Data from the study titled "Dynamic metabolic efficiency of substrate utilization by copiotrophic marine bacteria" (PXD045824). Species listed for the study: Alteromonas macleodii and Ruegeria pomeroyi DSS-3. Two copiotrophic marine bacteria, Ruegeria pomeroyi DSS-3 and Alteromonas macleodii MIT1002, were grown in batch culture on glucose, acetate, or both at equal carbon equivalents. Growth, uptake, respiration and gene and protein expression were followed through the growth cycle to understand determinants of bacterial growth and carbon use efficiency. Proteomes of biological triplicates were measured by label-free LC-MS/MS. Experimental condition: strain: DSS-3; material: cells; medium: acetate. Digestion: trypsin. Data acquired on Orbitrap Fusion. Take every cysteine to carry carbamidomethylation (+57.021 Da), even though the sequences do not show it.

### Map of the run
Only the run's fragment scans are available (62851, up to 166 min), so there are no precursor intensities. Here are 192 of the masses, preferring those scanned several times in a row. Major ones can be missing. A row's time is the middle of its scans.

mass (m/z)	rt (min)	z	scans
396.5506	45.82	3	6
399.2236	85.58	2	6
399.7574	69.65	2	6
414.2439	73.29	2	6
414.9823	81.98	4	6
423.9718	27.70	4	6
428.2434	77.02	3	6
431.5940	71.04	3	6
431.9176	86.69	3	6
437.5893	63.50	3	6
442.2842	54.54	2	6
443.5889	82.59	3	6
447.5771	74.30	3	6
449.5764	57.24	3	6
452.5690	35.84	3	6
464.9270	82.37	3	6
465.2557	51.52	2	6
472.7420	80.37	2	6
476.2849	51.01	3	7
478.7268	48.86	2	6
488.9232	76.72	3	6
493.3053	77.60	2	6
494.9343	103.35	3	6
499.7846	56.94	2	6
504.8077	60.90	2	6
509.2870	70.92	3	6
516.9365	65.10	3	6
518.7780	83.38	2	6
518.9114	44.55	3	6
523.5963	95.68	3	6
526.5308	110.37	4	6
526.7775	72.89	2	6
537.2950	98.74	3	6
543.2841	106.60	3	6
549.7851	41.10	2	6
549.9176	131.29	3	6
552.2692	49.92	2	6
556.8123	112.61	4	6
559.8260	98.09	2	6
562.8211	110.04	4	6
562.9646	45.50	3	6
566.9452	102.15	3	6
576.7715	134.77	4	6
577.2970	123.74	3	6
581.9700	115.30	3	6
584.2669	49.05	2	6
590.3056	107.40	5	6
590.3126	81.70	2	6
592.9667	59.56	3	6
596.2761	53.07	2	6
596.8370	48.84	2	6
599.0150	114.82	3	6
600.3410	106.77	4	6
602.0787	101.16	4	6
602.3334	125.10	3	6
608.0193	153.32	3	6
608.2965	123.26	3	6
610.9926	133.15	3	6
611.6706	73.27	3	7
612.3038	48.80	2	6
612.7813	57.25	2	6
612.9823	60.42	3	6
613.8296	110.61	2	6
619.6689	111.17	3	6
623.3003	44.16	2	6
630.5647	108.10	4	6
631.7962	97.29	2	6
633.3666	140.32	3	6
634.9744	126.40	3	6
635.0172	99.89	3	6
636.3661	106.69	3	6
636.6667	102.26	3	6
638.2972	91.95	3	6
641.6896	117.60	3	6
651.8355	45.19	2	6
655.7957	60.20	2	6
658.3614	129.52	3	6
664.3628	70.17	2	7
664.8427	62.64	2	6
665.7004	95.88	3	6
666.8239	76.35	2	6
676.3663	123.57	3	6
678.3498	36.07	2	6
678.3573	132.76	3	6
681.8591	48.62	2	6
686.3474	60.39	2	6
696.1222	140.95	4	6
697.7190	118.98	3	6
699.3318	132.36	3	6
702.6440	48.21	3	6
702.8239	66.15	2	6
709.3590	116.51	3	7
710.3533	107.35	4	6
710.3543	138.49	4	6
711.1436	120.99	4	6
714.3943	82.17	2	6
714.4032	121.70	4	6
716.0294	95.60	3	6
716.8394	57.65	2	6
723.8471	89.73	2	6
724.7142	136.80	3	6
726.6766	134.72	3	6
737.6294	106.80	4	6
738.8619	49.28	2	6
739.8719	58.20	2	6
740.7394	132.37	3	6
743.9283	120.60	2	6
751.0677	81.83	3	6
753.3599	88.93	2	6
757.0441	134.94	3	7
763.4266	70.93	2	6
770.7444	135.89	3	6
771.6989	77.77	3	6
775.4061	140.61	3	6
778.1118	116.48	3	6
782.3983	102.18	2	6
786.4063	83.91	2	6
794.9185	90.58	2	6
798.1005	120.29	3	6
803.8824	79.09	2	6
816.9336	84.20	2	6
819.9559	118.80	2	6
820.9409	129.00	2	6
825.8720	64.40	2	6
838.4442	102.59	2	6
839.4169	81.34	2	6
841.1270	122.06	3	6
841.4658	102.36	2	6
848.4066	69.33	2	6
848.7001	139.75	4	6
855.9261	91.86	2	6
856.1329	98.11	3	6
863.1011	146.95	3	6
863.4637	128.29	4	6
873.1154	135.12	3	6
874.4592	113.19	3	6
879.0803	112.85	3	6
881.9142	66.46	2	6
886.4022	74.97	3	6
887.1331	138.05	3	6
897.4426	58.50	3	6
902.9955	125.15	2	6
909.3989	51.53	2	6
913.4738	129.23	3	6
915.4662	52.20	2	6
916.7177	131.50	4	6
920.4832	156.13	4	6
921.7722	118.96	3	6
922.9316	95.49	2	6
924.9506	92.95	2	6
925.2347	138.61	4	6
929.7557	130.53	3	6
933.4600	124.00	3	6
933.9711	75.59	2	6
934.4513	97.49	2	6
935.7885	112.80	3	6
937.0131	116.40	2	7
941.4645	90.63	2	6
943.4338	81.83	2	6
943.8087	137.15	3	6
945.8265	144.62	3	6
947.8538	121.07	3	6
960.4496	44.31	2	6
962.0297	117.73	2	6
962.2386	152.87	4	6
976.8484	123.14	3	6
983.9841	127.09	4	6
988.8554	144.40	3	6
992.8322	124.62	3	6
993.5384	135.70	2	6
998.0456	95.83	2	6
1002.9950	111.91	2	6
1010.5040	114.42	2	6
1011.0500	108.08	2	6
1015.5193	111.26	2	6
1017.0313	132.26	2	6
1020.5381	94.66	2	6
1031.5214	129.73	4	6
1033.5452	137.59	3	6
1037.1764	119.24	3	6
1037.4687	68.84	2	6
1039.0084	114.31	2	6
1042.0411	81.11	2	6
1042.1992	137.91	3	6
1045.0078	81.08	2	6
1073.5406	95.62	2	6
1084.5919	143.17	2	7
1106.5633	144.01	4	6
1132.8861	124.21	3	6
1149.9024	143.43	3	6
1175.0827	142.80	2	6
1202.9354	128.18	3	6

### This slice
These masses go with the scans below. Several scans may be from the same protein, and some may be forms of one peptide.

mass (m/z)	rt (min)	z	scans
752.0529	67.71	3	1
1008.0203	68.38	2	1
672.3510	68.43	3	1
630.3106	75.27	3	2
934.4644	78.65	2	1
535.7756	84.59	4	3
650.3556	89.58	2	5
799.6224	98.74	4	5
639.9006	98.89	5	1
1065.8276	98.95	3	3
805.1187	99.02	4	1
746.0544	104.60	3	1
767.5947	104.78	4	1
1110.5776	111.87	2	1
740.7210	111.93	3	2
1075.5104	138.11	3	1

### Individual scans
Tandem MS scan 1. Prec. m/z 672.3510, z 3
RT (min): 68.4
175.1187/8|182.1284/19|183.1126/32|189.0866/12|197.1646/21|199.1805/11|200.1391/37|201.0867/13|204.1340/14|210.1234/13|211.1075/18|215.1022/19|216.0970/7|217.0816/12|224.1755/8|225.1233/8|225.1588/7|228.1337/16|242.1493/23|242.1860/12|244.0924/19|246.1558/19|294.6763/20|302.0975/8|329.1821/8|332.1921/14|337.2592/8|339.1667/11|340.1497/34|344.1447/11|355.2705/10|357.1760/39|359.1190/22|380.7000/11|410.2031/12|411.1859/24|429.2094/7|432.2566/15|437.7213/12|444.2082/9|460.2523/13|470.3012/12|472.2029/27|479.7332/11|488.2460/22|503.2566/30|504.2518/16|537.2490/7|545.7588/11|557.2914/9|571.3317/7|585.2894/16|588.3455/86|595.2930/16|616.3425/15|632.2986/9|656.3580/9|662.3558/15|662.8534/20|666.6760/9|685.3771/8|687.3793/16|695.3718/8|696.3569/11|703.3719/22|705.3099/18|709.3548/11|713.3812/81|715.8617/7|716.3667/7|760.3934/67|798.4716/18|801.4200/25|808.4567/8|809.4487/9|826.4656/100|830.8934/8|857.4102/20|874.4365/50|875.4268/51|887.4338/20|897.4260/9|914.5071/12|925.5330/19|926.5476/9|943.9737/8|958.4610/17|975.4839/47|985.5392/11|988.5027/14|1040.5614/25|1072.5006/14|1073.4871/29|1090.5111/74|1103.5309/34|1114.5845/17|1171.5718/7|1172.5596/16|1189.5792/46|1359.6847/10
Identified fragments:
ion	m/z
b8	826.4656
y5	588.3455
b7	713.3812
y10	1090.5111
y7	760.3934
y8	874.4365
y9	975.4839
y11	1189.5792
y10-NH3	1073.4871
b10	1040.5614
internal-AGI	242.1493
y9²⁺	488.2460
y6	703.3719
internal-DDAG	359.1190
y5²⁺	294.6763
y17²⁺	887.4338
y8-NH3	857.4102
b9	925.5330
internal-DAG	244.0924
internal-VD	215.1022
a8	798.4716
y9-NH3	958.4610
y11-NH3	1172.5596
y11²⁺	595.2930
y3	432.2566
y10-H2O	1072.5006
internal-DT-CO	189.0866
b4	470.3012
b2	242.1860
y8²⁺	437.7213
internal-DT	217.0816
internal-LDD	344.1447
y10²⁺	545.7588
y9-NH3²⁺	479.7332
y7²⁺	380.7000
b7-NH3	696.3569
y13	1359.6847
b3	355.2705
b6	656.3580
precursor-NH3³⁺	666.6760
b7-H2O	695.3718
y18²⁺	943.9737
b3-H2O	337.2592
internal-DDA	302.0975
y16²⁺	830.8934
b2-H2O	224.1755
b8-H2O	808.4567
internal-TN	216.0970
y10-NH3²⁺	537.2490
y8-NH3²⁺	429.2094
y14²⁺ 13C	716.3667
y11-H2O	1171.5718
y14²⁺	715.8617
b2-NH3	225.1588
Candidate sequences:
* KLLDDAGIVDTNGDGVREK	99%
Source protein: Peptide/opine/nickel uptake family ABC transporter, periplasmic substrate-binding protein (SPO2814, Q5LPN4)
Likely also present: QVEALNALGNGAGK (2+), giving y2 204.1340, b2 228.1337, y4 332.1921, b3 357.1760, y6 503.2566, y7 616.3425, y8 687.3793, y9 801.4200, y10 914.5071, y11 985.5392, y12 1114.5845

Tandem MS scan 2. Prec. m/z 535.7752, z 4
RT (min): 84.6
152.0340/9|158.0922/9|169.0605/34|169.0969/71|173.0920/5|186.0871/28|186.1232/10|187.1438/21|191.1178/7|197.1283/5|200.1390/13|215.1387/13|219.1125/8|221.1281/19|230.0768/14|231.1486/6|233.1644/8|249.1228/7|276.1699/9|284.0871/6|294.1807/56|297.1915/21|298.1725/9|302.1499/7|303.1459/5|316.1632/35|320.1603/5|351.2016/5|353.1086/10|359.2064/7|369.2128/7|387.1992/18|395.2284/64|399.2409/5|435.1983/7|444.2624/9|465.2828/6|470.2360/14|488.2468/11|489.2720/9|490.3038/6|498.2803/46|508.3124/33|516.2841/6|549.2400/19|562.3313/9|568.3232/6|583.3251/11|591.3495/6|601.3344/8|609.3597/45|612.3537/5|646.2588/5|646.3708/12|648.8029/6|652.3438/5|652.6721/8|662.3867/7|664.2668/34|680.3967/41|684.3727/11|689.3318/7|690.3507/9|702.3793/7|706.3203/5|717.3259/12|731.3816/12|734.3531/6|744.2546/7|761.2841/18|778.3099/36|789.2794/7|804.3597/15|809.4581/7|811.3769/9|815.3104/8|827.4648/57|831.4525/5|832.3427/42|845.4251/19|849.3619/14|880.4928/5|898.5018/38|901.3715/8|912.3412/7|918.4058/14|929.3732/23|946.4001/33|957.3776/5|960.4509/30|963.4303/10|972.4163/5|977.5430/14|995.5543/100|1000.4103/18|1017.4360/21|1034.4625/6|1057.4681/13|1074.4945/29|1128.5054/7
Identified fragments:
ion	m/z
y9	995.5543
internal-PA	169.0969
y3	395.2284
y7	827.4648
y2	294.1807
y9²⁺	498.2803
y5	609.3597
y6	680.3967
y8	898.5018
internal-PAF	316.1632
b2-NH3	169.0605
b8	946.4001
y4	508.3124
b2	186.0871
b8-NH3	929.3732
b9	1017.4360
internal-TL-CO	187.1438
internal-PAK	297.1915
internal-DNYR	549.2400
internal-TF-CO	221.1281
internal-PAFA	387.1992
b9-NH3	1000.4103
y9-H2O	977.5430
internal-ND	230.0768
a8	918.4058
internal-TL	215.1387
internal-AK	200.1390
y12²⁺	646.3708
internal-PAFAT	488.2468
y2-H2O	276.1699
a2	158.0922
y10²⁺	562.3313
y18³⁺	690.3507
y9-H2O²⁺	489.2720
internal-KPAF	444.2624
internal-AF	219.1125
internal-PAFATL	601.3344
y17³⁺ 13C	652.6721
internal-TF	249.1228
internal-YRD	435.1983
internal-FAT-H2O	302.1499
y6-H2O	662.3867
internal-AF-CO	191.1178
y7-H2O	809.4581
b10-NH3	1128.5054
b12-NH3²⁺	648.8029
y4-H2O	490.3038
y5-H2O	591.3495
b3-NH3	284.0871
internal-PAKPA	465.2828
internal-FAT	320.1603
y17³⁺	652.3438
y8-H2O	880.4928
internal-AT	173.0920
internal-PAKPAF	612.3537
internal-TL-H2O	197.1283
Candidate sequences:
* ANDNYRDPAKPAFATLTFK	99%
Source protein: Peptide/opine/nickel uptake family ABC transporter, periplasmic substrate-binding protein (SPO2814, Q5LPN4)

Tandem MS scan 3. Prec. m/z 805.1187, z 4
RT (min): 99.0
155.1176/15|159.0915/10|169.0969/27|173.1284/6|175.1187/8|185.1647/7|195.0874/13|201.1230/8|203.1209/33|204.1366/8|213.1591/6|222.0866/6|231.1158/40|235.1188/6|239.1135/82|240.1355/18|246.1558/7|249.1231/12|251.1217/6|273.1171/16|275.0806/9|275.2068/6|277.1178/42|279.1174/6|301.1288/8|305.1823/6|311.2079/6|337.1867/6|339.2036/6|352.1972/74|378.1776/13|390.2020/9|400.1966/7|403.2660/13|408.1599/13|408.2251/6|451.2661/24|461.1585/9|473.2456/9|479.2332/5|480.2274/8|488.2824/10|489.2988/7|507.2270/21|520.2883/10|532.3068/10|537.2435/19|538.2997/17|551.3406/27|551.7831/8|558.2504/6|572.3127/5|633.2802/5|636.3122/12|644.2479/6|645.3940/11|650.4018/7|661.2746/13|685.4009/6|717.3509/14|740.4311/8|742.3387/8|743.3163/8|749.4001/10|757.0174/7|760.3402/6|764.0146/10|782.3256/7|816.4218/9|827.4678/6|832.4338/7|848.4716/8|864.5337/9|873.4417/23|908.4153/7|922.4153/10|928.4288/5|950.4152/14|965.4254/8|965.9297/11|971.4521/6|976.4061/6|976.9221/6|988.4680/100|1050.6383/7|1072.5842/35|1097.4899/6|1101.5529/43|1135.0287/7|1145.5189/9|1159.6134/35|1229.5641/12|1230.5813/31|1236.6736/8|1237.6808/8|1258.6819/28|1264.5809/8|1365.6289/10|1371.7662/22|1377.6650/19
Identified fragments:
ion	m/z
y4	403.2660
b5	661.2746
y23²⁺	1229.5641
y6	645.3940
y12	1365.6289
y5	532.3068
imm(W)	159.0915
y21³⁺	764.0146
y21²⁺	1145.5189
b6-H2O	742.3387
b2	201.1230
b6-NH3	743.3163
y11	1264.5809
y2	275.2068
b6	760.3402
y17²⁺	976.4061
a2	173.1284
b5-NH3	644.2479
a5	633.2802
b8	928.4288
Candidate sequences:
* VTCNWVPAPAAVNSDTFTCDTQDIEGAKK + a sodium ion in place of a proton (+21.982 Da) (site open)	40%
* something else	60%
Source protein: Peptide/opine/nickel uptake family ABC transporter, periplasmic substrate-binding protein (SPO2814, Q5LPN4), if the peptide is right

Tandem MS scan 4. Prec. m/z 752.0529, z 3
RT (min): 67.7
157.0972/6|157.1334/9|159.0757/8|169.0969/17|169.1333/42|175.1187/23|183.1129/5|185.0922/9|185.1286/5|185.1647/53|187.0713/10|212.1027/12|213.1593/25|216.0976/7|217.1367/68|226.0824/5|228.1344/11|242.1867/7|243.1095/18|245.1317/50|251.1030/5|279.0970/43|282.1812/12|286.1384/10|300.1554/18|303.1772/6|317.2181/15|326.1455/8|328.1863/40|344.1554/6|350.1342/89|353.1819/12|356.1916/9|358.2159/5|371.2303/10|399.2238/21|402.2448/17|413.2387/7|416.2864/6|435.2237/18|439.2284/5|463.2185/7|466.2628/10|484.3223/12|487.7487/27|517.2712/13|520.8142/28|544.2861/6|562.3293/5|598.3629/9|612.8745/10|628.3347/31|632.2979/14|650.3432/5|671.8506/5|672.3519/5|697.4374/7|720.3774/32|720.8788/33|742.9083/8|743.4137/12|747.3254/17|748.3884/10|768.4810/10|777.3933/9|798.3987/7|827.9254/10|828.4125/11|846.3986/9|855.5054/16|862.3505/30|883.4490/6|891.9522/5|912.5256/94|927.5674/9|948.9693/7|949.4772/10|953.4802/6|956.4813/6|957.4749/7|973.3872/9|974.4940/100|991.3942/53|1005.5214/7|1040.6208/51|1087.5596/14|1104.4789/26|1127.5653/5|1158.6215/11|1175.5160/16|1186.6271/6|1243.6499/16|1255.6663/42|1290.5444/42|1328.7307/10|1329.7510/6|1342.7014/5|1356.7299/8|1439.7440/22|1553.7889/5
Identified fragments:
ion	m/z
y9	974.4940
a2	217.1367
b2	245.1317
y12	1255.6663
y14²⁺ 13C	720.8788
y14²⁺	720.3774
y12²⁺	628.3347
y9²⁺	487.7487
y14	1439.7440
y10	1087.5596
internal-PSPA	353.1819
internal-PAL	282.1812
y11	1158.6215
internal-PSPAL	466.2628
y7	748.3884
y16²⁺	827.9254
y18²⁺ 13C	949.4772
y15²⁺	777.3933
internal-LNQ	356.1916
internal-NQT-H2O	326.1455
y19²⁺	1005.5214
y9-NH3	957.4749
y18²⁺	948.9693
y17-NH3²⁺	883.4490
internal-NQT	344.1554
y10²⁺	544.2861
y9-H2O	956.4813
y15	1553.7889
y8²⁺	439.2284
b3	358.2159
y13²⁺ 13C	672.3519
y17²⁺	891.9522
y13²⁺	671.8506
y5	562.3293
y13	1342.7014
Candidate sequences:
* IMLNQTNPSPALPEGERSTAK	99%
Source protein: Peptide/opine/nickel uptake family ABC transporter, periplasmic substrate-binding protein (SPO2814, Q5LPN4)
Likely also present: LVDALEDDDDVQR (2+), giving y1 175.1187, b2 213.1593, y2 303.1772, b3 328.1863, b4 399.2238, y3 402.2448, y4 517.2712, y5 632.2979, y6 747.3254, y7 862.3505, y8 991.3942, y9 1104.4789, y10 1175.5160, y11 1290.5444

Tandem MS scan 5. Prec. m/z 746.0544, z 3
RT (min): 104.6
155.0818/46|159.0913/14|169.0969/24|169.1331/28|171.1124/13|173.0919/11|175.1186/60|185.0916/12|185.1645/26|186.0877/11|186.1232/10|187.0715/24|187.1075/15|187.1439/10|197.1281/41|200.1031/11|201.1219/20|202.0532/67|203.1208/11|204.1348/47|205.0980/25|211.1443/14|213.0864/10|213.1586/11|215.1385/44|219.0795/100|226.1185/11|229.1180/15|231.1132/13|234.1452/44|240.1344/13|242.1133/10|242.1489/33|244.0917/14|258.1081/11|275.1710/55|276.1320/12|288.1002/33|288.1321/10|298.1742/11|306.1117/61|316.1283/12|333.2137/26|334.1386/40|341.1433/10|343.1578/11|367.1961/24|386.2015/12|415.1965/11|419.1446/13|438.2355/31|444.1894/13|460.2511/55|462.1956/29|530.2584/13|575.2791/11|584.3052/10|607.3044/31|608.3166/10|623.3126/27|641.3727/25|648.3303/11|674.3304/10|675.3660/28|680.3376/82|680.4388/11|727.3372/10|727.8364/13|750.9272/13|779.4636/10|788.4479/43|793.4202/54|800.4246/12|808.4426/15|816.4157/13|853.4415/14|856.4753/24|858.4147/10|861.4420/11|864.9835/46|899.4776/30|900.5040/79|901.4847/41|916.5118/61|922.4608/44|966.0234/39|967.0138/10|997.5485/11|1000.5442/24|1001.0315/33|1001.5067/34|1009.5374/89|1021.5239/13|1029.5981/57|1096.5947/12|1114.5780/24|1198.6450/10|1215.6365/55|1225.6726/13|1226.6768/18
Identified fragments:
ion	m/z
b2	219.0795
y19²⁺	1009.5374
y7	680.3376
y17²⁺	900.5040
b3	306.1117
y5	460.2511
y3	275.1710
y8	793.4202
y2	204.1348
y16²⁺	864.9835
b2-CH4SO	155.0818
y9	922.4608
y18²⁺	966.0234
b3-H2O	288.1002
y19-NH3²⁺	1001.0315
y6	623.3126
internal-LV-CO	185.1645
y16-NH3²⁺	856.4753
internal-ID-CO	201.1219
internal-ID	229.1180
y2-NH3	187.1075
y15²⁺	808.4426
internal-PL	211.1443
b5-CH4SO	444.1894
b4-H2O	419.1446
y10	1021.5239
y14²⁺	750.9272
internal-IG	171.1124
y4-NH3	386.2015
internal-GQ	186.0877
internal-LV	213.1586
internal-QA	200.1031
b11²⁺	608.3166
y2-H2O	186.1232
b3-CH4SO	242.1133
Candidate sequences:
* AM[Oxidation]SMAIDRPLLVEIGYGQAGK	99%
Source protein: Peptide/opine/nickel uptake family ABC transporter, periplasmic substrate-binding protein (SPO2814, Q5LPN4)
Likely also present: GAFGEIQLNDIVSK (2+), giving y2 234.1452, b3 276.1320, y3 333.2137, b5 462.1956, b6 575.2791, y6 675.3660, y7 788.4479, y8 916.5118, y9 1029.5981

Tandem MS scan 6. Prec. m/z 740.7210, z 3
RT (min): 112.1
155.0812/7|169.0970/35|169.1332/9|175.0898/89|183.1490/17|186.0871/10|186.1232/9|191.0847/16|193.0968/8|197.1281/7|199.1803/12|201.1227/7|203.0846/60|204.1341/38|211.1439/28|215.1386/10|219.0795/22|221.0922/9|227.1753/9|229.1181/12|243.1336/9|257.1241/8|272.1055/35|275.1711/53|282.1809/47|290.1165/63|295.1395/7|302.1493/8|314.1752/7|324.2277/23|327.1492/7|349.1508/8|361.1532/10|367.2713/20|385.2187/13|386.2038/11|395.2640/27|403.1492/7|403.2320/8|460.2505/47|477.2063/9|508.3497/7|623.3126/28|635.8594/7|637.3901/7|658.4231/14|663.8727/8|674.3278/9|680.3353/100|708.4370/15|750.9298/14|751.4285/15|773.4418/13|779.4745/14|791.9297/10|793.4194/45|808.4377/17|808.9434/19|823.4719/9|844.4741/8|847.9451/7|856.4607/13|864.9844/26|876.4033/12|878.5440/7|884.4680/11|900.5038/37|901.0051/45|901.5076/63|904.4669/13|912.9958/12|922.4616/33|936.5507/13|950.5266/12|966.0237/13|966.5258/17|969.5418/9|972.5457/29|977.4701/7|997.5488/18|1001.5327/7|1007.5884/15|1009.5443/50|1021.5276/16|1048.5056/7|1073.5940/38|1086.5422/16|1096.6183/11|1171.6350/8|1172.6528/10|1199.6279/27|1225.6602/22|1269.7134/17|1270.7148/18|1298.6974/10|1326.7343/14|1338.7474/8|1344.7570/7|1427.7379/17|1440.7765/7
Relative to scan 5, this peptide measures about 16.00 Da lighter. Shared peaks include scan 5's y9, y10, y14²⁺, y15²⁺, y16²⁺, y17²⁺, y18²⁺ and y19²⁺. Moved by the same mass: scan 5's b2 to 203.0846, b3 to 290.1165.
Identified fragments:
ion	m/z
y7	680.3353
a2	175.0898
b3	290.1165
b2	203.0846
y3	275.1711
y19²⁺	1009.5443
y5	460.2505
y17²⁺ 13C	901.0051
y8	793.4194
y2	204.1341
y17²⁺	900.5038
b3-H2O	272.1055
y9	922.4616
internal-PL	211.1439
y6	623.3126
b11	1199.6279
y16²⁺	864.9844
internal-PLL	324.2277
internal-MS	219.0795
y15²⁺ 13C	808.9434
y18²⁺ 13C	966.5258
b13	1427.7379
y15²⁺	808.4377
internal-PL-CO	183.1490
b10	1086.5422
internal-MS-CO	191.0847
y10	1021.5276
y14²⁺ 13C	751.4285
y13-H2O	1326.7343
y14²⁺	750.9298
y4-H2O	385.2187
y18²⁺	966.0237
internal-LL-CO	199.1803
b8	876.4033
internal-ID	229.1181
y4-NH3	386.2038
internal-GQ	186.0871
internal-EI-CO	215.1386
b12	1298.6974
internal-GY	221.0922
y2-H2O	186.1232
internal-LL	227.1753
internal-EI	243.1336
y4	403.2320
internal-GY-CO	193.0968
internal-YGQ	349.1508
a11	1171.6350
y13-H2O²⁺	663.8727
internal-GQA	257.1241
y13	1344.7570
internal-ID-CO	201.1227
b4-H2O	403.1492
Candidate sequences:
* AMSMAIDRPLLVEIGYGQAGK	99%
Source protein: Peptide/opine/nickel uptake family ABC transporter, periplasmic substrate-binding protein (SPO2814, Q5LPN4)
Likely also present: APLIIEAANGPVTAGADEILRK (3+), giving b2 169.0970, b3 282.1809, b4 395.2640, b5 508.3497, b6 637.3901, y5 658.4231, y8 901.5076, b10 950.5266, y9 972.5457, y10 1073.5940, y12 1269.7134, y14 1440.7765

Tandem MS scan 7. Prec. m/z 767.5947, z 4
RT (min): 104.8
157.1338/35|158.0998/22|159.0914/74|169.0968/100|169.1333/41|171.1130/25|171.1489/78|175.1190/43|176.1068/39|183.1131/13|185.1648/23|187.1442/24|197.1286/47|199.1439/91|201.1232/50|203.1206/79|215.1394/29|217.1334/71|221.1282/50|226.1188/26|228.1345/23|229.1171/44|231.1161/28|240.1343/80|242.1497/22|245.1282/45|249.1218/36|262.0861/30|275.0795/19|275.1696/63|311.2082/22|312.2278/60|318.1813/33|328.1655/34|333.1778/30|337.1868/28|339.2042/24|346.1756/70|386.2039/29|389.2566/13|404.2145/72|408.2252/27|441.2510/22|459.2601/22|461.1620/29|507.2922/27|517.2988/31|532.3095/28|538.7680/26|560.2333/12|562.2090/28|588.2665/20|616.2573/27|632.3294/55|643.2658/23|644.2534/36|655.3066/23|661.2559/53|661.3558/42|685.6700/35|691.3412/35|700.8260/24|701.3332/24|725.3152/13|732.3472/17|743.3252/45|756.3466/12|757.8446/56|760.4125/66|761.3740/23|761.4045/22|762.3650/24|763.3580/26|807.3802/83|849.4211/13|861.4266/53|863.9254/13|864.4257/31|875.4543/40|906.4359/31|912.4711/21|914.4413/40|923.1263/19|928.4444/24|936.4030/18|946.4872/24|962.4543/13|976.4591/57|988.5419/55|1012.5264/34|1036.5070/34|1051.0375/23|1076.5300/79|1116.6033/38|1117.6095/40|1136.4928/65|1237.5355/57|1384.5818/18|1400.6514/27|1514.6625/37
Identified fragments:
ion	m/z
internal-APA	240.1343
imm(W)	159.0914
y4	404.2145
y10	1136.4928
y3	275.1696
y11	1237.5355
y9	976.4591
y6	632.3294
y8	861.4266
b2	201.1232
y13²⁺	743.3252
b5-NH3	644.2534
y5	517.2988
y4-H2O	386.2039
internal-CNW	461.1620
internal-TCNW	562.2090
internal-PAPA	337.1868
internal-PAPAAV	507.2922
internal-PAPAA	408.2252
precursor-NH3⁴⁺	763.3580
internal-PAAV	339.2042
b8	928.4444
b5-H2O	643.2658
internal-AAV	242.1497
y12	1384.5818
b2-H2O	183.1131
y10-NH3²⁺	560.2333
Candidate sequences:
* VTCNWVPAPAAVNSDTFTCDTQDIEGAK	90%
Source protein: Peptide/opine/nickel uptake family ABC transporter, periplasmic substrate-binding protein (SPO2814, Q5LPN4)

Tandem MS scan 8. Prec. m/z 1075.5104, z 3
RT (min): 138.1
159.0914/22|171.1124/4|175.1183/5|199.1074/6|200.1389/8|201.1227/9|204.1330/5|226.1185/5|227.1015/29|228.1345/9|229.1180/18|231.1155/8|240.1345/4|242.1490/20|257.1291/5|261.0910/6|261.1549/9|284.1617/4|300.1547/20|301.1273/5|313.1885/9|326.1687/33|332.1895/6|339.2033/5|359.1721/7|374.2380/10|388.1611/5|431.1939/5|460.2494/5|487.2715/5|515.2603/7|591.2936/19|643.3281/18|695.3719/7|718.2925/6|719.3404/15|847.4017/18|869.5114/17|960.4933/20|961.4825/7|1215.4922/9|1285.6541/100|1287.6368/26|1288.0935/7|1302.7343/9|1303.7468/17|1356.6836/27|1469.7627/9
Identified fragments:
ion	m/z
y12	1285.6541
internal-PEV	326.1687
internal-PE	227.1015
y13	1356.6836
imm(W)	159.0914
internal-LQ	242.1490
y9	960.4933
y6	591.2936
y8	847.4017
internal-EV	229.1180
y12²⁺	643.3281
y7	719.3404
internal-EV-CO	201.1227
y14	1469.7627
y3	261.1549
internal-NL	228.1345
internal-NL-CO	200.1389
internal-VM	231.1155
internal-PEVIQQ	695.3719
internal-ME	261.0910
internal-PE-CO	199.1074
b7	718.2925
y4	332.1895
internal-QQM	388.1611
b4	431.1939
y5	460.2494
y2	204.1330
internal-WN	301.1273
b2	171.1124
Candidate sequences:
* AVMETGEFDYAWNLQLAPEVIQQMQAGGK	90%
Source protein: Peptide/opine/nickel uptake family ABC transporter, periplasmic substrate-binding protein (SPO2814, Q5LPN4)

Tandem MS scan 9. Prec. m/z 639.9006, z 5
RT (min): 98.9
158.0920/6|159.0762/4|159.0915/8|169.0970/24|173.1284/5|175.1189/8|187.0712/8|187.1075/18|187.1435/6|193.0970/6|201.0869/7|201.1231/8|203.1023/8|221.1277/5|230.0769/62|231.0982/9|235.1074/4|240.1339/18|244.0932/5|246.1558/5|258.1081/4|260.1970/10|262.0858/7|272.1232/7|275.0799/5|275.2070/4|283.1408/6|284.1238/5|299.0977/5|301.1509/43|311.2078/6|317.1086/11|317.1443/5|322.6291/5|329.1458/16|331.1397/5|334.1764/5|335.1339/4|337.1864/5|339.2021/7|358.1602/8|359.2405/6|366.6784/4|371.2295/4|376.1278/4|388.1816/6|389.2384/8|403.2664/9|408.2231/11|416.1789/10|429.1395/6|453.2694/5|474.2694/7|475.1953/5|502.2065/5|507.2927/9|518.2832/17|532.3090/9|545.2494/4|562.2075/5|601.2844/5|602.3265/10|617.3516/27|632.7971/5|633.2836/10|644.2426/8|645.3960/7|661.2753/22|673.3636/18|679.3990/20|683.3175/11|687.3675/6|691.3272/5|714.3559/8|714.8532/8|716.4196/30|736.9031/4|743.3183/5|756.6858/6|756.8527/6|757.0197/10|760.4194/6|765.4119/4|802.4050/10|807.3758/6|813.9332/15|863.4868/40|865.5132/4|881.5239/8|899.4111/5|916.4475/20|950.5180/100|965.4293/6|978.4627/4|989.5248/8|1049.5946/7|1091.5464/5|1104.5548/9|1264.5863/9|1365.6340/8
Relative to scan 7, this peptide measures about 128.12 Da heavier. Shared peaks include scan 7's b2. Moved by the same mass, divided by the ion's charge: scan 7's y8 to 989.5248 (y9 here), y9 to 1104.5548 (y10 here), y10 to 1264.5863 (y11 here), y11 to 1365.6340 (y12 here), y13²⁺ to 807.3758 (y14²⁺ here).
Identified fragments:
ion	m/z
b5	661.2753
y12²⁺	683.3175
a5	633.2836
y21³⁺ 13C	757.0197
y11	1264.5863
y4	403.2664
y10	1104.5548
y5	532.3090
y9	989.5248
b5-NH3	644.2426
y12	1365.6340
b2	201.1231
imm(W)	159.0915
y6	645.3960
y13²⁺	756.8527
y21³⁺	756.6858
y17²⁺	965.4293
y14²⁺	807.3758
y7	760.4194
y11²⁺	632.7971
b6-NH3	743.3183
b4	475.1953
a2	173.1284
y2	275.2070
Candidate sequences:
* VTCNWVPAPAAVNSDTFTCDTQDIEGAKK	99%
Source protein: Peptide/opine/nickel uptake family ABC transporter, periplasmic substrate-binding protein (SPO2814, Q5LPN4)
Likely also present: TEAEAVGETLNEAQDLAR (3+), giving y1 175.1189, b2 231.0982, y2 246.1558, y3 359.2405, y4 474.2694, b6 601.2844, y5 602.3265, y6 673.3636, y7 802.4050, y8 916.4475

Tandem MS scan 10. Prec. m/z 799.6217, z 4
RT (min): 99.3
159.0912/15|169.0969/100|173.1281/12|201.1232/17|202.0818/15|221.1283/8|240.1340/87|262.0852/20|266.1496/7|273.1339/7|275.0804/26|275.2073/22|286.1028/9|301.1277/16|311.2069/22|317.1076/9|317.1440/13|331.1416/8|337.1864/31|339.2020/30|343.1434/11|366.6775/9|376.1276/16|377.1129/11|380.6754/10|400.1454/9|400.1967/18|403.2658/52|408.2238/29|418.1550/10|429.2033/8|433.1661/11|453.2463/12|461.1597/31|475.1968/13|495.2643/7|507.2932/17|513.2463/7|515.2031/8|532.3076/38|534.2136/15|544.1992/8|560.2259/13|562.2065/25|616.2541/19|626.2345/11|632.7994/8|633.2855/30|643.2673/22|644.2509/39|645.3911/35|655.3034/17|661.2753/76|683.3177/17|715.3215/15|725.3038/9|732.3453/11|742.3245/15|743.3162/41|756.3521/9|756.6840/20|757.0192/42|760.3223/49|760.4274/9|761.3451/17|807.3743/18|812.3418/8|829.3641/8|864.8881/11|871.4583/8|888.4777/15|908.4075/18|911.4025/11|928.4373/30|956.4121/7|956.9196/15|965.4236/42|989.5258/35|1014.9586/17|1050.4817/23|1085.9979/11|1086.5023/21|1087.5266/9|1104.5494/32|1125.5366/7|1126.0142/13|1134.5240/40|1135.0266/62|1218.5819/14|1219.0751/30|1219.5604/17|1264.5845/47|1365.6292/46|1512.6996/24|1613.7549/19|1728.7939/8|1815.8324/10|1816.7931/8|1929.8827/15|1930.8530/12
Same neutral mass as scan 9, in a different charge state and at about the same time. Shared peaks include that scan's y10, y11, y11²⁺, y12, y12²⁺, y14²⁺, y17²⁺ and y21³⁺.
Identified fragments:
ion	m/z
internal-PA	169.0969
internal-APA	240.1340
b5	661.2753
y21²⁺ 13C	1135.0266
y4	403.2658
y11	1264.5845
y12	1365.6292
y17²⁺	965.4236
y21³⁺ 13C	757.0192
b6-NH3	743.3162
y21²⁺	1134.5240
b5-NH3	644.2509
y5	532.3076
y6	645.3911
y9	989.5258
y10	1104.5494
internal-PAPA	337.1864
internal-CNW	461.1597
y23²⁺ 13C	1219.0751
b8	928.4373
internal-PAAV	339.2020
internal-PAPAA	408.2238
internal-CN	275.0804
internal-TCNW	562.2065
y13	1512.6996
y19²⁺	1050.4817
y2	275.2073
b5-H2O	643.2673
y20²⁺ 13C	1086.5023
y21³⁺	756.6840
internal-TC	262.0852
y14	1613.7549
internal-NWV	400.1967
y14²⁺	807.3743
y16²⁺	908.4075
y12²⁺	683.3177
y18²⁺	1014.9586
b2	201.1232
internal-PAPAAV	507.2932
internal-TCN	376.1276
internal-NW	301.1277
imm(W)	159.0912
b6-H2O	742.3245
internal-NS	202.0818
y17-NH3²⁺	956.9196
y8	888.4777
y23²⁺	1218.5819
b4	475.1968
y21-NH3²⁺	1126.0142
internal-CNWV	560.2259
internal-PAAVN	453.2463
a2	173.1281
b8-NH3	911.4025
y20²⁺	1085.9979
internal-TCD	377.1129
b3-H2O	343.1434
y15²⁺	864.8881
internal-NSDT	418.1550
y7	760.4274
y10-NH3	1087.5266
internal-NSD	317.1076
y8-NH3	871.4583
y11²⁺	632.7994
y17-H2O²⁺	956.4121
y9²⁺	495.2643
internal-NW-CO	273.1339
internal-PAP	266.1496
Candidate sequences:
* VTCNWVPAPAAVNSDTFTCDTQDIEGAKK	99%
Source protein: Peptide/opine/nickel uptake family ABC transporter, periplasmic substrate-binding protein (SPO2814, Q5LPN4)

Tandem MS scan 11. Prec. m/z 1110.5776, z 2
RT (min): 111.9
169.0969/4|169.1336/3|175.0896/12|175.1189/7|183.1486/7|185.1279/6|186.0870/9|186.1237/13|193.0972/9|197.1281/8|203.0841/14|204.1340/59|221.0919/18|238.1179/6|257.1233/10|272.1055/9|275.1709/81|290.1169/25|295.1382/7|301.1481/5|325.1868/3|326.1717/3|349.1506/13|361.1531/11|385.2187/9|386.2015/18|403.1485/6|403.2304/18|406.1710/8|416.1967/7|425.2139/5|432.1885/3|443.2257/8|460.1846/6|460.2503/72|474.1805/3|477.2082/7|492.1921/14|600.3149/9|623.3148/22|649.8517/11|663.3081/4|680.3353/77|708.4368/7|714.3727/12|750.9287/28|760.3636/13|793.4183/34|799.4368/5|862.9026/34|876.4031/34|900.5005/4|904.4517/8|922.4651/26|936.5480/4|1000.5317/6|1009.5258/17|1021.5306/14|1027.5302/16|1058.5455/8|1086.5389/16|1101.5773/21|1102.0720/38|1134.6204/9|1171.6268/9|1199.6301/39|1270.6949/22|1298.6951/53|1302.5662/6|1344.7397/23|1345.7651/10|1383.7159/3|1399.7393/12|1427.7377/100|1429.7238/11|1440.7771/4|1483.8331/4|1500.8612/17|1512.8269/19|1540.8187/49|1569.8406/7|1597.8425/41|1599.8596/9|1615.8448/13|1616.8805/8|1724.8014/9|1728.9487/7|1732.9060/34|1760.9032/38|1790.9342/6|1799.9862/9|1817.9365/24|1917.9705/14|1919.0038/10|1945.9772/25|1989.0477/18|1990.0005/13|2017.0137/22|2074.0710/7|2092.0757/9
Same neutral mass as scan 6, at another charge and at about the same time. Shared peaks include scan 6's y7, y8, y9, y10, y13, y14²⁺, y17²⁺ and y19²⁺.
Identified fragments:
ion	m/z
b13	1427.7377
y3	275.1709
y7	680.3353
y5	460.2503
y2	204.1340
b12	1298.6951
b14	1540.8187
b15	1597.8425
b11	1199.6301
b16	1760.9032
precursor-NH3²⁺	1102.0720
y8	793.4183
a16	1732.9060
b8	876.4031
y14²⁺	750.9287
y9	922.4651
b3	290.1169
b18	1945.9772
b17	1817.9365
y13	1344.7397
a12	1270.6949
y6	623.3148
b19	2017.0137
precursor-H2O²⁺	1101.5773
a14	1512.8269
y4	403.2304
y4-NH3	386.2015
internal-GY	221.0919
y19²⁺	1009.5258
y14	1500.8612
b10	1086.5389
y10	1021.5306
b2	203.0841
b5	492.1921
y2-H2O	186.1237
internal-YGQ	349.1506
a13	1399.7393
b13²⁺	714.3727
a2	175.0896
b12²⁺	649.8517
internal-GQA	257.1233
internal-GQ	186.0870
b3-H2O	272.1055
y17	1799.9862
y11	1134.6204
y4-H2O	385.2187
a11	1171.6268
b11²⁺	600.3149
internal-GY-CO	193.0972
y5-NH3	443.2257
internal-GYGQ	406.1710
y9-H2O	904.4517
a10	1058.5455
y16	1728.9487
b20	2074.0710
a15	1569.8406
y19-H2O²⁺	1000.5317
b4-H2O	403.1485
internal-AI	185.1279
b15²⁺	799.4368
y14-NH3	1483.8331
y7-NH3	663.3081
y17²⁺	900.5005
b5-H2O	474.1805
Candidate sequences:
* AMSMAIDRPLLVEIGYGQAGK	99%
Source protein: Peptide/opine/nickel uptake family ABC transporter, periplasmic substrate-binding protein (SPO2814, Q5LPN4)

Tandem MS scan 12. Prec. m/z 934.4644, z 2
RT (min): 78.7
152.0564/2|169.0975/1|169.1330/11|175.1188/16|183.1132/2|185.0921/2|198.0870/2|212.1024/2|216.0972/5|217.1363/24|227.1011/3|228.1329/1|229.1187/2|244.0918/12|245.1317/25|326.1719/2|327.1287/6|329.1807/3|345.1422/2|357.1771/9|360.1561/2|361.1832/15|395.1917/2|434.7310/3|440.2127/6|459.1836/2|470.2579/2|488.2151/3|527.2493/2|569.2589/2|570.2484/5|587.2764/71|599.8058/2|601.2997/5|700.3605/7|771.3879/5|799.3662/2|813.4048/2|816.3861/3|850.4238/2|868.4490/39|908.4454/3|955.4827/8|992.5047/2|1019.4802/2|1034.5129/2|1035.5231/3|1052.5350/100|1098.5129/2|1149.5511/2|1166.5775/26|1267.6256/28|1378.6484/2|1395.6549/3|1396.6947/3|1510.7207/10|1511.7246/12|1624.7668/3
Identified fragments:
ion	m/z
y10	1052.5350
y5	587.2764
y8	868.4490
y12	1267.6256
y11	1166.5775
b2	245.1317
a2	217.1363
y1	175.1188
y3	361.1832
y14 13C	1511.7246
internal-N[Deamidated]Q	244.0918
y14	1510.7207
internal-LN[Deamidated]Q	357.1771
y9	955.4827
y6	700.3605
internal-N[Deamidated]QT-H2O	327.1287
internal-TN	216.0972
y5-NH3	570.2484
b5	601.2997
internal-MLN[Deamidated]Q	488.2151
y8²⁺	434.7310
internal-PE	227.1011
b7	816.3861
internal-N[Deamidated]QT	345.1422
y13-NH3	1378.6484
internal-NP	212.1024
y11-NH3	1149.5511
internal-N[Deamidated]QTN	459.1836
internal-PS	185.0921
b7-NH3	799.3662
internal-MLN[Deamidated]	360.1561
internal-TN-H2O	198.0870
internal-LN[Deamidated]	229.1187
internal-PA	169.0975
Candidate sequences:
* IMLN[Deamidated]QTNPSPALPEGER	65%
* IMLNQ[Deamidated]TNPSPALPEGER	30%
The peaks do not settle the modification site.
Source protein: Peptide/opine/nickel uptake family ABC transporter, periplasmic substrate-binding protein (SPO2814, Q5LPN4)

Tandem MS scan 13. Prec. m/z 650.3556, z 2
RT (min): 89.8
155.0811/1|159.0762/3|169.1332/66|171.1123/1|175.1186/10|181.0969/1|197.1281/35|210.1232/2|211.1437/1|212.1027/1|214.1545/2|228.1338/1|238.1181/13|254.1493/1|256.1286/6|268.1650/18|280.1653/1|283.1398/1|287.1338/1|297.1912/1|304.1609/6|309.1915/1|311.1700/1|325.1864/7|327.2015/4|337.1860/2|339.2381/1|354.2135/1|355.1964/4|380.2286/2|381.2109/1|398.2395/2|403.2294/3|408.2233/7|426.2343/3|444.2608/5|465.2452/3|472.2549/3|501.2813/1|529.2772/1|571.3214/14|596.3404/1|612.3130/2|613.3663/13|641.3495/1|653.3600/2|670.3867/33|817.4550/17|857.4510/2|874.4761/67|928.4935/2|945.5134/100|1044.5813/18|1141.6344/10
Identified fragments:
ion	m/z
y9	945.5134
y8	874.4761
internal-PV-CO	169.1332
internal-PV	197.1281
y6	670.3867
internal-PVA	268.1650
y10	1044.5813
y7	817.4550
y11²⁺	571.3214
b3-H2O	238.1181
y5	613.3663
y1	175.1186
y11	1141.6344
internal-PVAG	325.1864
b5-H2O	408.2233
b3	256.1286
y2	304.1609
a4	327.2015
b4	355.1964
b5	426.2343
internal-PVAGF	472.2549
b6-H2O	465.2452
b2	159.0762
y3	403.2294
b7-H2O	612.3130
a5	398.2395
y6-NH3	653.3600
y9-NH3	928.4935
y8-NH3	857.4510
b4-H2O	337.1860
precursor-H2O²⁺	641.3495
y5-NH3	596.3404
internal-PL	211.1437
internal-VA	171.1123
y2-NH3	287.1338
internal-GP	155.0811
internal-PVAGFG	529.2772
a3	228.1338
Candidate sequences:
* GTPVAGFGPLVER	99%
Source protein: Peptide/opine/nickel uptake family ABC transporter, periplasmic substrate-binding protein (SPO2814, Q5LPN4)

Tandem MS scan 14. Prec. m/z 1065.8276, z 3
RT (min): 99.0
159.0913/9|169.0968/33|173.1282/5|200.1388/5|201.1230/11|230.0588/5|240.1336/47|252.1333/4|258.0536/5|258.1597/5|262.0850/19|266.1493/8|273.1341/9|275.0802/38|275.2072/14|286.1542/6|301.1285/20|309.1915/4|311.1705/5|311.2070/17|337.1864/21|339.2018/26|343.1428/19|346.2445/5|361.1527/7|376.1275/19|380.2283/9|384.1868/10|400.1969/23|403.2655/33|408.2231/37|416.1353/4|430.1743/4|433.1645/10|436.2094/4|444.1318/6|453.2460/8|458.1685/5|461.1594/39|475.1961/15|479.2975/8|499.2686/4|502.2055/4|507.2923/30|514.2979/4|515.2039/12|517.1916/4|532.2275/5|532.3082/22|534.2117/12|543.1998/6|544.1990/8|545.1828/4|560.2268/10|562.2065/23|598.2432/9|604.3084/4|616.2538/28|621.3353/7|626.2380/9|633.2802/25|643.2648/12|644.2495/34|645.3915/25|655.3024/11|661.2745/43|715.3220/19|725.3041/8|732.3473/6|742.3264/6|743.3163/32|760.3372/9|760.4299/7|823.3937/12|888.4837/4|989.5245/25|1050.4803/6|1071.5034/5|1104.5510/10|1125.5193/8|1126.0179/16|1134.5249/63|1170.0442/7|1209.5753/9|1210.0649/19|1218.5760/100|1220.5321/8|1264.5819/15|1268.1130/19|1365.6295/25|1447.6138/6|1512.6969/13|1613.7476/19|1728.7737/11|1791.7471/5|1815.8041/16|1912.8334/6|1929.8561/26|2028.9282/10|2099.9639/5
The same neutral mass as scan 10, at another charge and at about the same time. The peaks in common include scan 10's y10, y11, y12, y13, y14, y19²⁺, y21²⁺ and y23²⁺.
Identified fragments:
ion	m/z
y23²⁺	1218.5760
y21²⁺	1134.5249
internal-APA	240.1336
b5	661.2745
internal-CNW	461.1594
internal-CN	275.0802
internal-PAPAA	408.2231
b5-NH3	644.2495
internal-PA	169.0968
y4	403.2655
b6-NH3	743.3163
internal-PAPAAV	507.2923
internal-PAAV	339.2018
y17	1929.8561
y12	1365.6295
y6	645.3915
a5	633.2802
y9	989.5245
internal-NWV	400.1969
internal-TCNW	562.2065
y5	532.3082
internal-PAPA	337.1864
internal-NW	301.1285
y24²⁺	1268.1130
y14	1613.7476
internal-TCN	376.1275
b3-H2O	343.1428
internal-TC	262.0850
y23-NH3²⁺	1210.0649
y21-NH3²⁺	1126.0179
y16	1815.8041
b4	475.1961
y11	1264.5819
y2	275.2072
y13	1512.6969
b5-H2O	643.2648
y15	1728.7737
b2	201.1230
y18	2028.9282
y10	1104.5510
internal-CNWV	560.2268
b6	760.3372
imm(W)	159.0913
internal-NW-CO	273.1341
internal-PAAVN	453.2460
internal-PAP	266.1493
y21-H2O²⁺	1125.5193
y22²⁺	1170.0442
b3	361.1527
b6-H2O	742.3264
internal-WV	286.1542
a6	732.3473
y17-NH3	1912.8334
y19²⁺	1050.4803
internal-WV-CO	258.1597
b4-NH3	458.1685
y19	2099.9639
internal-AK	200.1388
internal-APAA	311.1705
y3	346.2445
a2	173.1282
y8	888.4837
y5-H2O	514.2979
Candidate sequences:
* VTCNWVPAPAAVNSDTFTCDTQDIEGAKK	99%
Source protein: Peptide/opine/nickel uptake family ABC transporter, periplasmic substrate-binding protein (SPO2814, Q5LPN4)

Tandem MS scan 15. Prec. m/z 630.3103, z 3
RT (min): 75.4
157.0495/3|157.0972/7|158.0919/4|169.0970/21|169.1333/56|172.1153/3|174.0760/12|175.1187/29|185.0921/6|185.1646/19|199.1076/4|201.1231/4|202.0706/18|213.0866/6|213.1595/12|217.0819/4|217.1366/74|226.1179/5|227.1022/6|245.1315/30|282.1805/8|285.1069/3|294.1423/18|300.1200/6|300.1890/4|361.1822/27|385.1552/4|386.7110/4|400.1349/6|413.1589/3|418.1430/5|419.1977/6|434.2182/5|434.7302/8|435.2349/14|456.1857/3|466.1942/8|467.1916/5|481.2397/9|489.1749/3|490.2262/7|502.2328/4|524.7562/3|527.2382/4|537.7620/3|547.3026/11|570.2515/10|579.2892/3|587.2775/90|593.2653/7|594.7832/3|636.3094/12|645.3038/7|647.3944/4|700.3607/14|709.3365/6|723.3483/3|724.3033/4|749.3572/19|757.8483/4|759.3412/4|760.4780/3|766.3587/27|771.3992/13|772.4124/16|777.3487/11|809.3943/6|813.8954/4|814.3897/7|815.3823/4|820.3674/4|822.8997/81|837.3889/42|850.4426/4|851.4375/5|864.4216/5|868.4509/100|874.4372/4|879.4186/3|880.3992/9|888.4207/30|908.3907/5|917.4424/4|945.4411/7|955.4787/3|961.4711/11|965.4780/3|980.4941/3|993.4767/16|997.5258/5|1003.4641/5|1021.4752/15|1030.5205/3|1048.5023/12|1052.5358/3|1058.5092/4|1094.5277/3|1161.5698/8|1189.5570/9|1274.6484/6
Identified fragments: no ion series assigned
Candidate sequences: not identified

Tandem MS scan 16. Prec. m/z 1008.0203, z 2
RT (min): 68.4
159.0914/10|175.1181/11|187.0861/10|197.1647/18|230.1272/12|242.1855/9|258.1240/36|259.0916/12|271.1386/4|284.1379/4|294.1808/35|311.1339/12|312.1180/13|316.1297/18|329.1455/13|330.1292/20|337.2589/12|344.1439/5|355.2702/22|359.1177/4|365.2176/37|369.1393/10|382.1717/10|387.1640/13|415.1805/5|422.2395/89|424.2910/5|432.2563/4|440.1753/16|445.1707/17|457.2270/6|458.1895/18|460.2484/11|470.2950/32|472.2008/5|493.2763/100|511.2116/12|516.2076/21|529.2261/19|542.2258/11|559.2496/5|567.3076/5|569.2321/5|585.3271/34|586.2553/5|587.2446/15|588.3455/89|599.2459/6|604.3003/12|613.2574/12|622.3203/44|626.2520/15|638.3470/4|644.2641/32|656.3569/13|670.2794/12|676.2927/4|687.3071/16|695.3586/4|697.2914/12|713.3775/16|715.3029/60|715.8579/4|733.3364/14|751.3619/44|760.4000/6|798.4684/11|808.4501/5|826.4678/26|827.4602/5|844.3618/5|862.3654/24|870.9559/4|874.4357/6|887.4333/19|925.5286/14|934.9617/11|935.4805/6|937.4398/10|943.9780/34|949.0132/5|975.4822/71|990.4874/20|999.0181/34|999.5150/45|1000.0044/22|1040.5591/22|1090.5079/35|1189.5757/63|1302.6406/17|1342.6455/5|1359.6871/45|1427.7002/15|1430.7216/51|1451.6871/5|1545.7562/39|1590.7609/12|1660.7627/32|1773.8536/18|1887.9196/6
The same neutral mass as scan 1, in a different charge state and at about the same time. Recurring here: scan 1's y8, y9, y10, y11, y13, y14²⁺, y17²⁺ and y18²⁺.
Identified fragments:
ion	m/z
y5	588.3455
y9	975.4822
y11	1189.5757
y14	1430.7216
y13	1359.6871
precursor-NH3²⁺	999.5150
y15	1545.7562
y10	1090.5079
b5	585.3271
y18²⁺	943.9780
precursor-H2O²⁺	999.0181
b4	470.2950
y16	1660.7627
b8	826.4678
b10	1040.5591
b3	355.2702
y17²⁺	887.4333
y17	1773.8536
y12	1302.6406
b7	713.3775
b14	1427.7002
b9	925.5286
b6	656.3569
internal-GDGV	329.1455
b3-H2O	337.2589
a8	798.4684
b18²⁺	934.9617
b2	242.1855
y8	874.4357
y7	760.4000
internal-LLDD	457.2270
internal-LDDA	415.1805
y13-NH3	1342.6455
b8-H2O	808.4501
b5-H2O	567.3076
internal-LDD	344.1439
y14²⁺	715.8579
internal-DDAG	359.1177
b6-H2O	638.3470
y3	432.2563
b7-H2O	695.3586
Candidate sequences:
* KLLDDAGIVDTNGDGVREK	99%
Source protein: Peptide/opine/nickel uptake family ABC transporter, periplasmic substrate-binding protein (SPO2814, Q5LPN4)

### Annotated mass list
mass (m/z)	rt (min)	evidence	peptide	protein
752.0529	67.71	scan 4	IMLNQTNPSPALPEGERSTAK	Peptide/opine/nickel uptake family ABC transporter, periplasmic substrate-binding protein (Q5LPN4)
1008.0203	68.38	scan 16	KLLDDAGIVDTNGDGVREK	Peptide/opine/nickel uptake family ABC transporter, periplasmic substrate-binding protein (Q5LPN4)
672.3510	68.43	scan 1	KLLDDAGIVDTNGDGVREK	Peptide/opine/nickel uptake family ABC transporter, periplasmic substrate-binding protein (Q5LPN4)
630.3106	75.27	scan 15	unknown	-
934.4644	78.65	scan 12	IMLN[Deamidated]QTNPSPALPEGER (site uncertain)	Peptide/opine/nickel uptake family ABC transporter, periplasmic substrate-binding protein (Q5LPN4)
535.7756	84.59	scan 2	ANDNYRDPAKPAFATLTFK	Peptide/opine/nickel uptake family ABC transporter, periplasmic substrate-binding protein (Q5LPN4)
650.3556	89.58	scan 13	GTPVAGFGPLVER	Peptide/opine/nickel uptake family ABC transporter, periplasmic substrate-binding protein (Q5LPN4)
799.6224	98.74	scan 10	VTCNWVPAPAAVNSDTFTCDTQDIEGAKK	Peptide/opine/nickel uptake family ABC transporter, periplasmic substrate-binding protein (Q5LPN4)
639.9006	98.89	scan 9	VTCNWVPAPAAVNSDTFTCDTQDIEGAKK	Peptide/opine/nickel uptake family ABC transporter, periplasmic substrate-binding protein (Q5LPN4)
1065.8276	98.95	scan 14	VTCNWVPAPAAVNSDTFTCDTQDIEGAKK	Peptide/opine/nickel uptake family ABC transporter, periplasmic substrate-binding protein (Q5LPN4)
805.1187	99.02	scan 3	VTCNWVPAPAAVNSDTFTCDTQDIEGAKK with a sodium ion in place of a proton (+21.982 Da) (unlocalised) (only a guess)	Peptide/opine/nickel uptake family ABC transporter, periplasmic substrate-binding protein (Q5LPN4), if the peptide is right
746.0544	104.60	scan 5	AM[Oxidation]SMAIDRPLLVEIGYGQAGK	Peptide/opine/nickel uptake family ABC transporter, periplasmic substrate-binding protein (Q5LPN4)
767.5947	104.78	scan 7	VTCNWVPAPAAVNSDTFTCDTQDIEGAK	Peptide/opine/nickel uptake family ABC transporter, periplasmic substrate-binding protein (Q5LPN4)
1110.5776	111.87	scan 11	AMSMAIDRPLLVEIGYGQAGK	Peptide/opine/nickel uptake family ABC transporter, periplasmic substrate-binding protein (Q5LPN4)
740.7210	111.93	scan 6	AMSMAIDRPLLVEIGYGQAGK	Peptide/opine/nickel uptake family ABC transporter, periplasmic substrate-binding protein (Q5LPN4)
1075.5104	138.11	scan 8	AVMETGEFDYAWNLQLAPEVIQQMQAGGK	Peptide/opine/nickel uptake family ABC transporter, periplasmic substrate-binding protein (Q5LPN4)

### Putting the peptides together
- Scans 1, 2, 4, 5, 6, 7, 8, 9, 10, 11, 12, 13, 14 and 16: 9 peptides of Peptide/opine/nickel uptake family ABC transporter, periplasmic substrate-binding protein (SPO2814, Q5LPN4). These scans cover residues 223-241, 252-314 and 328-395 of its 573 residues. Scan 3 may belong here too.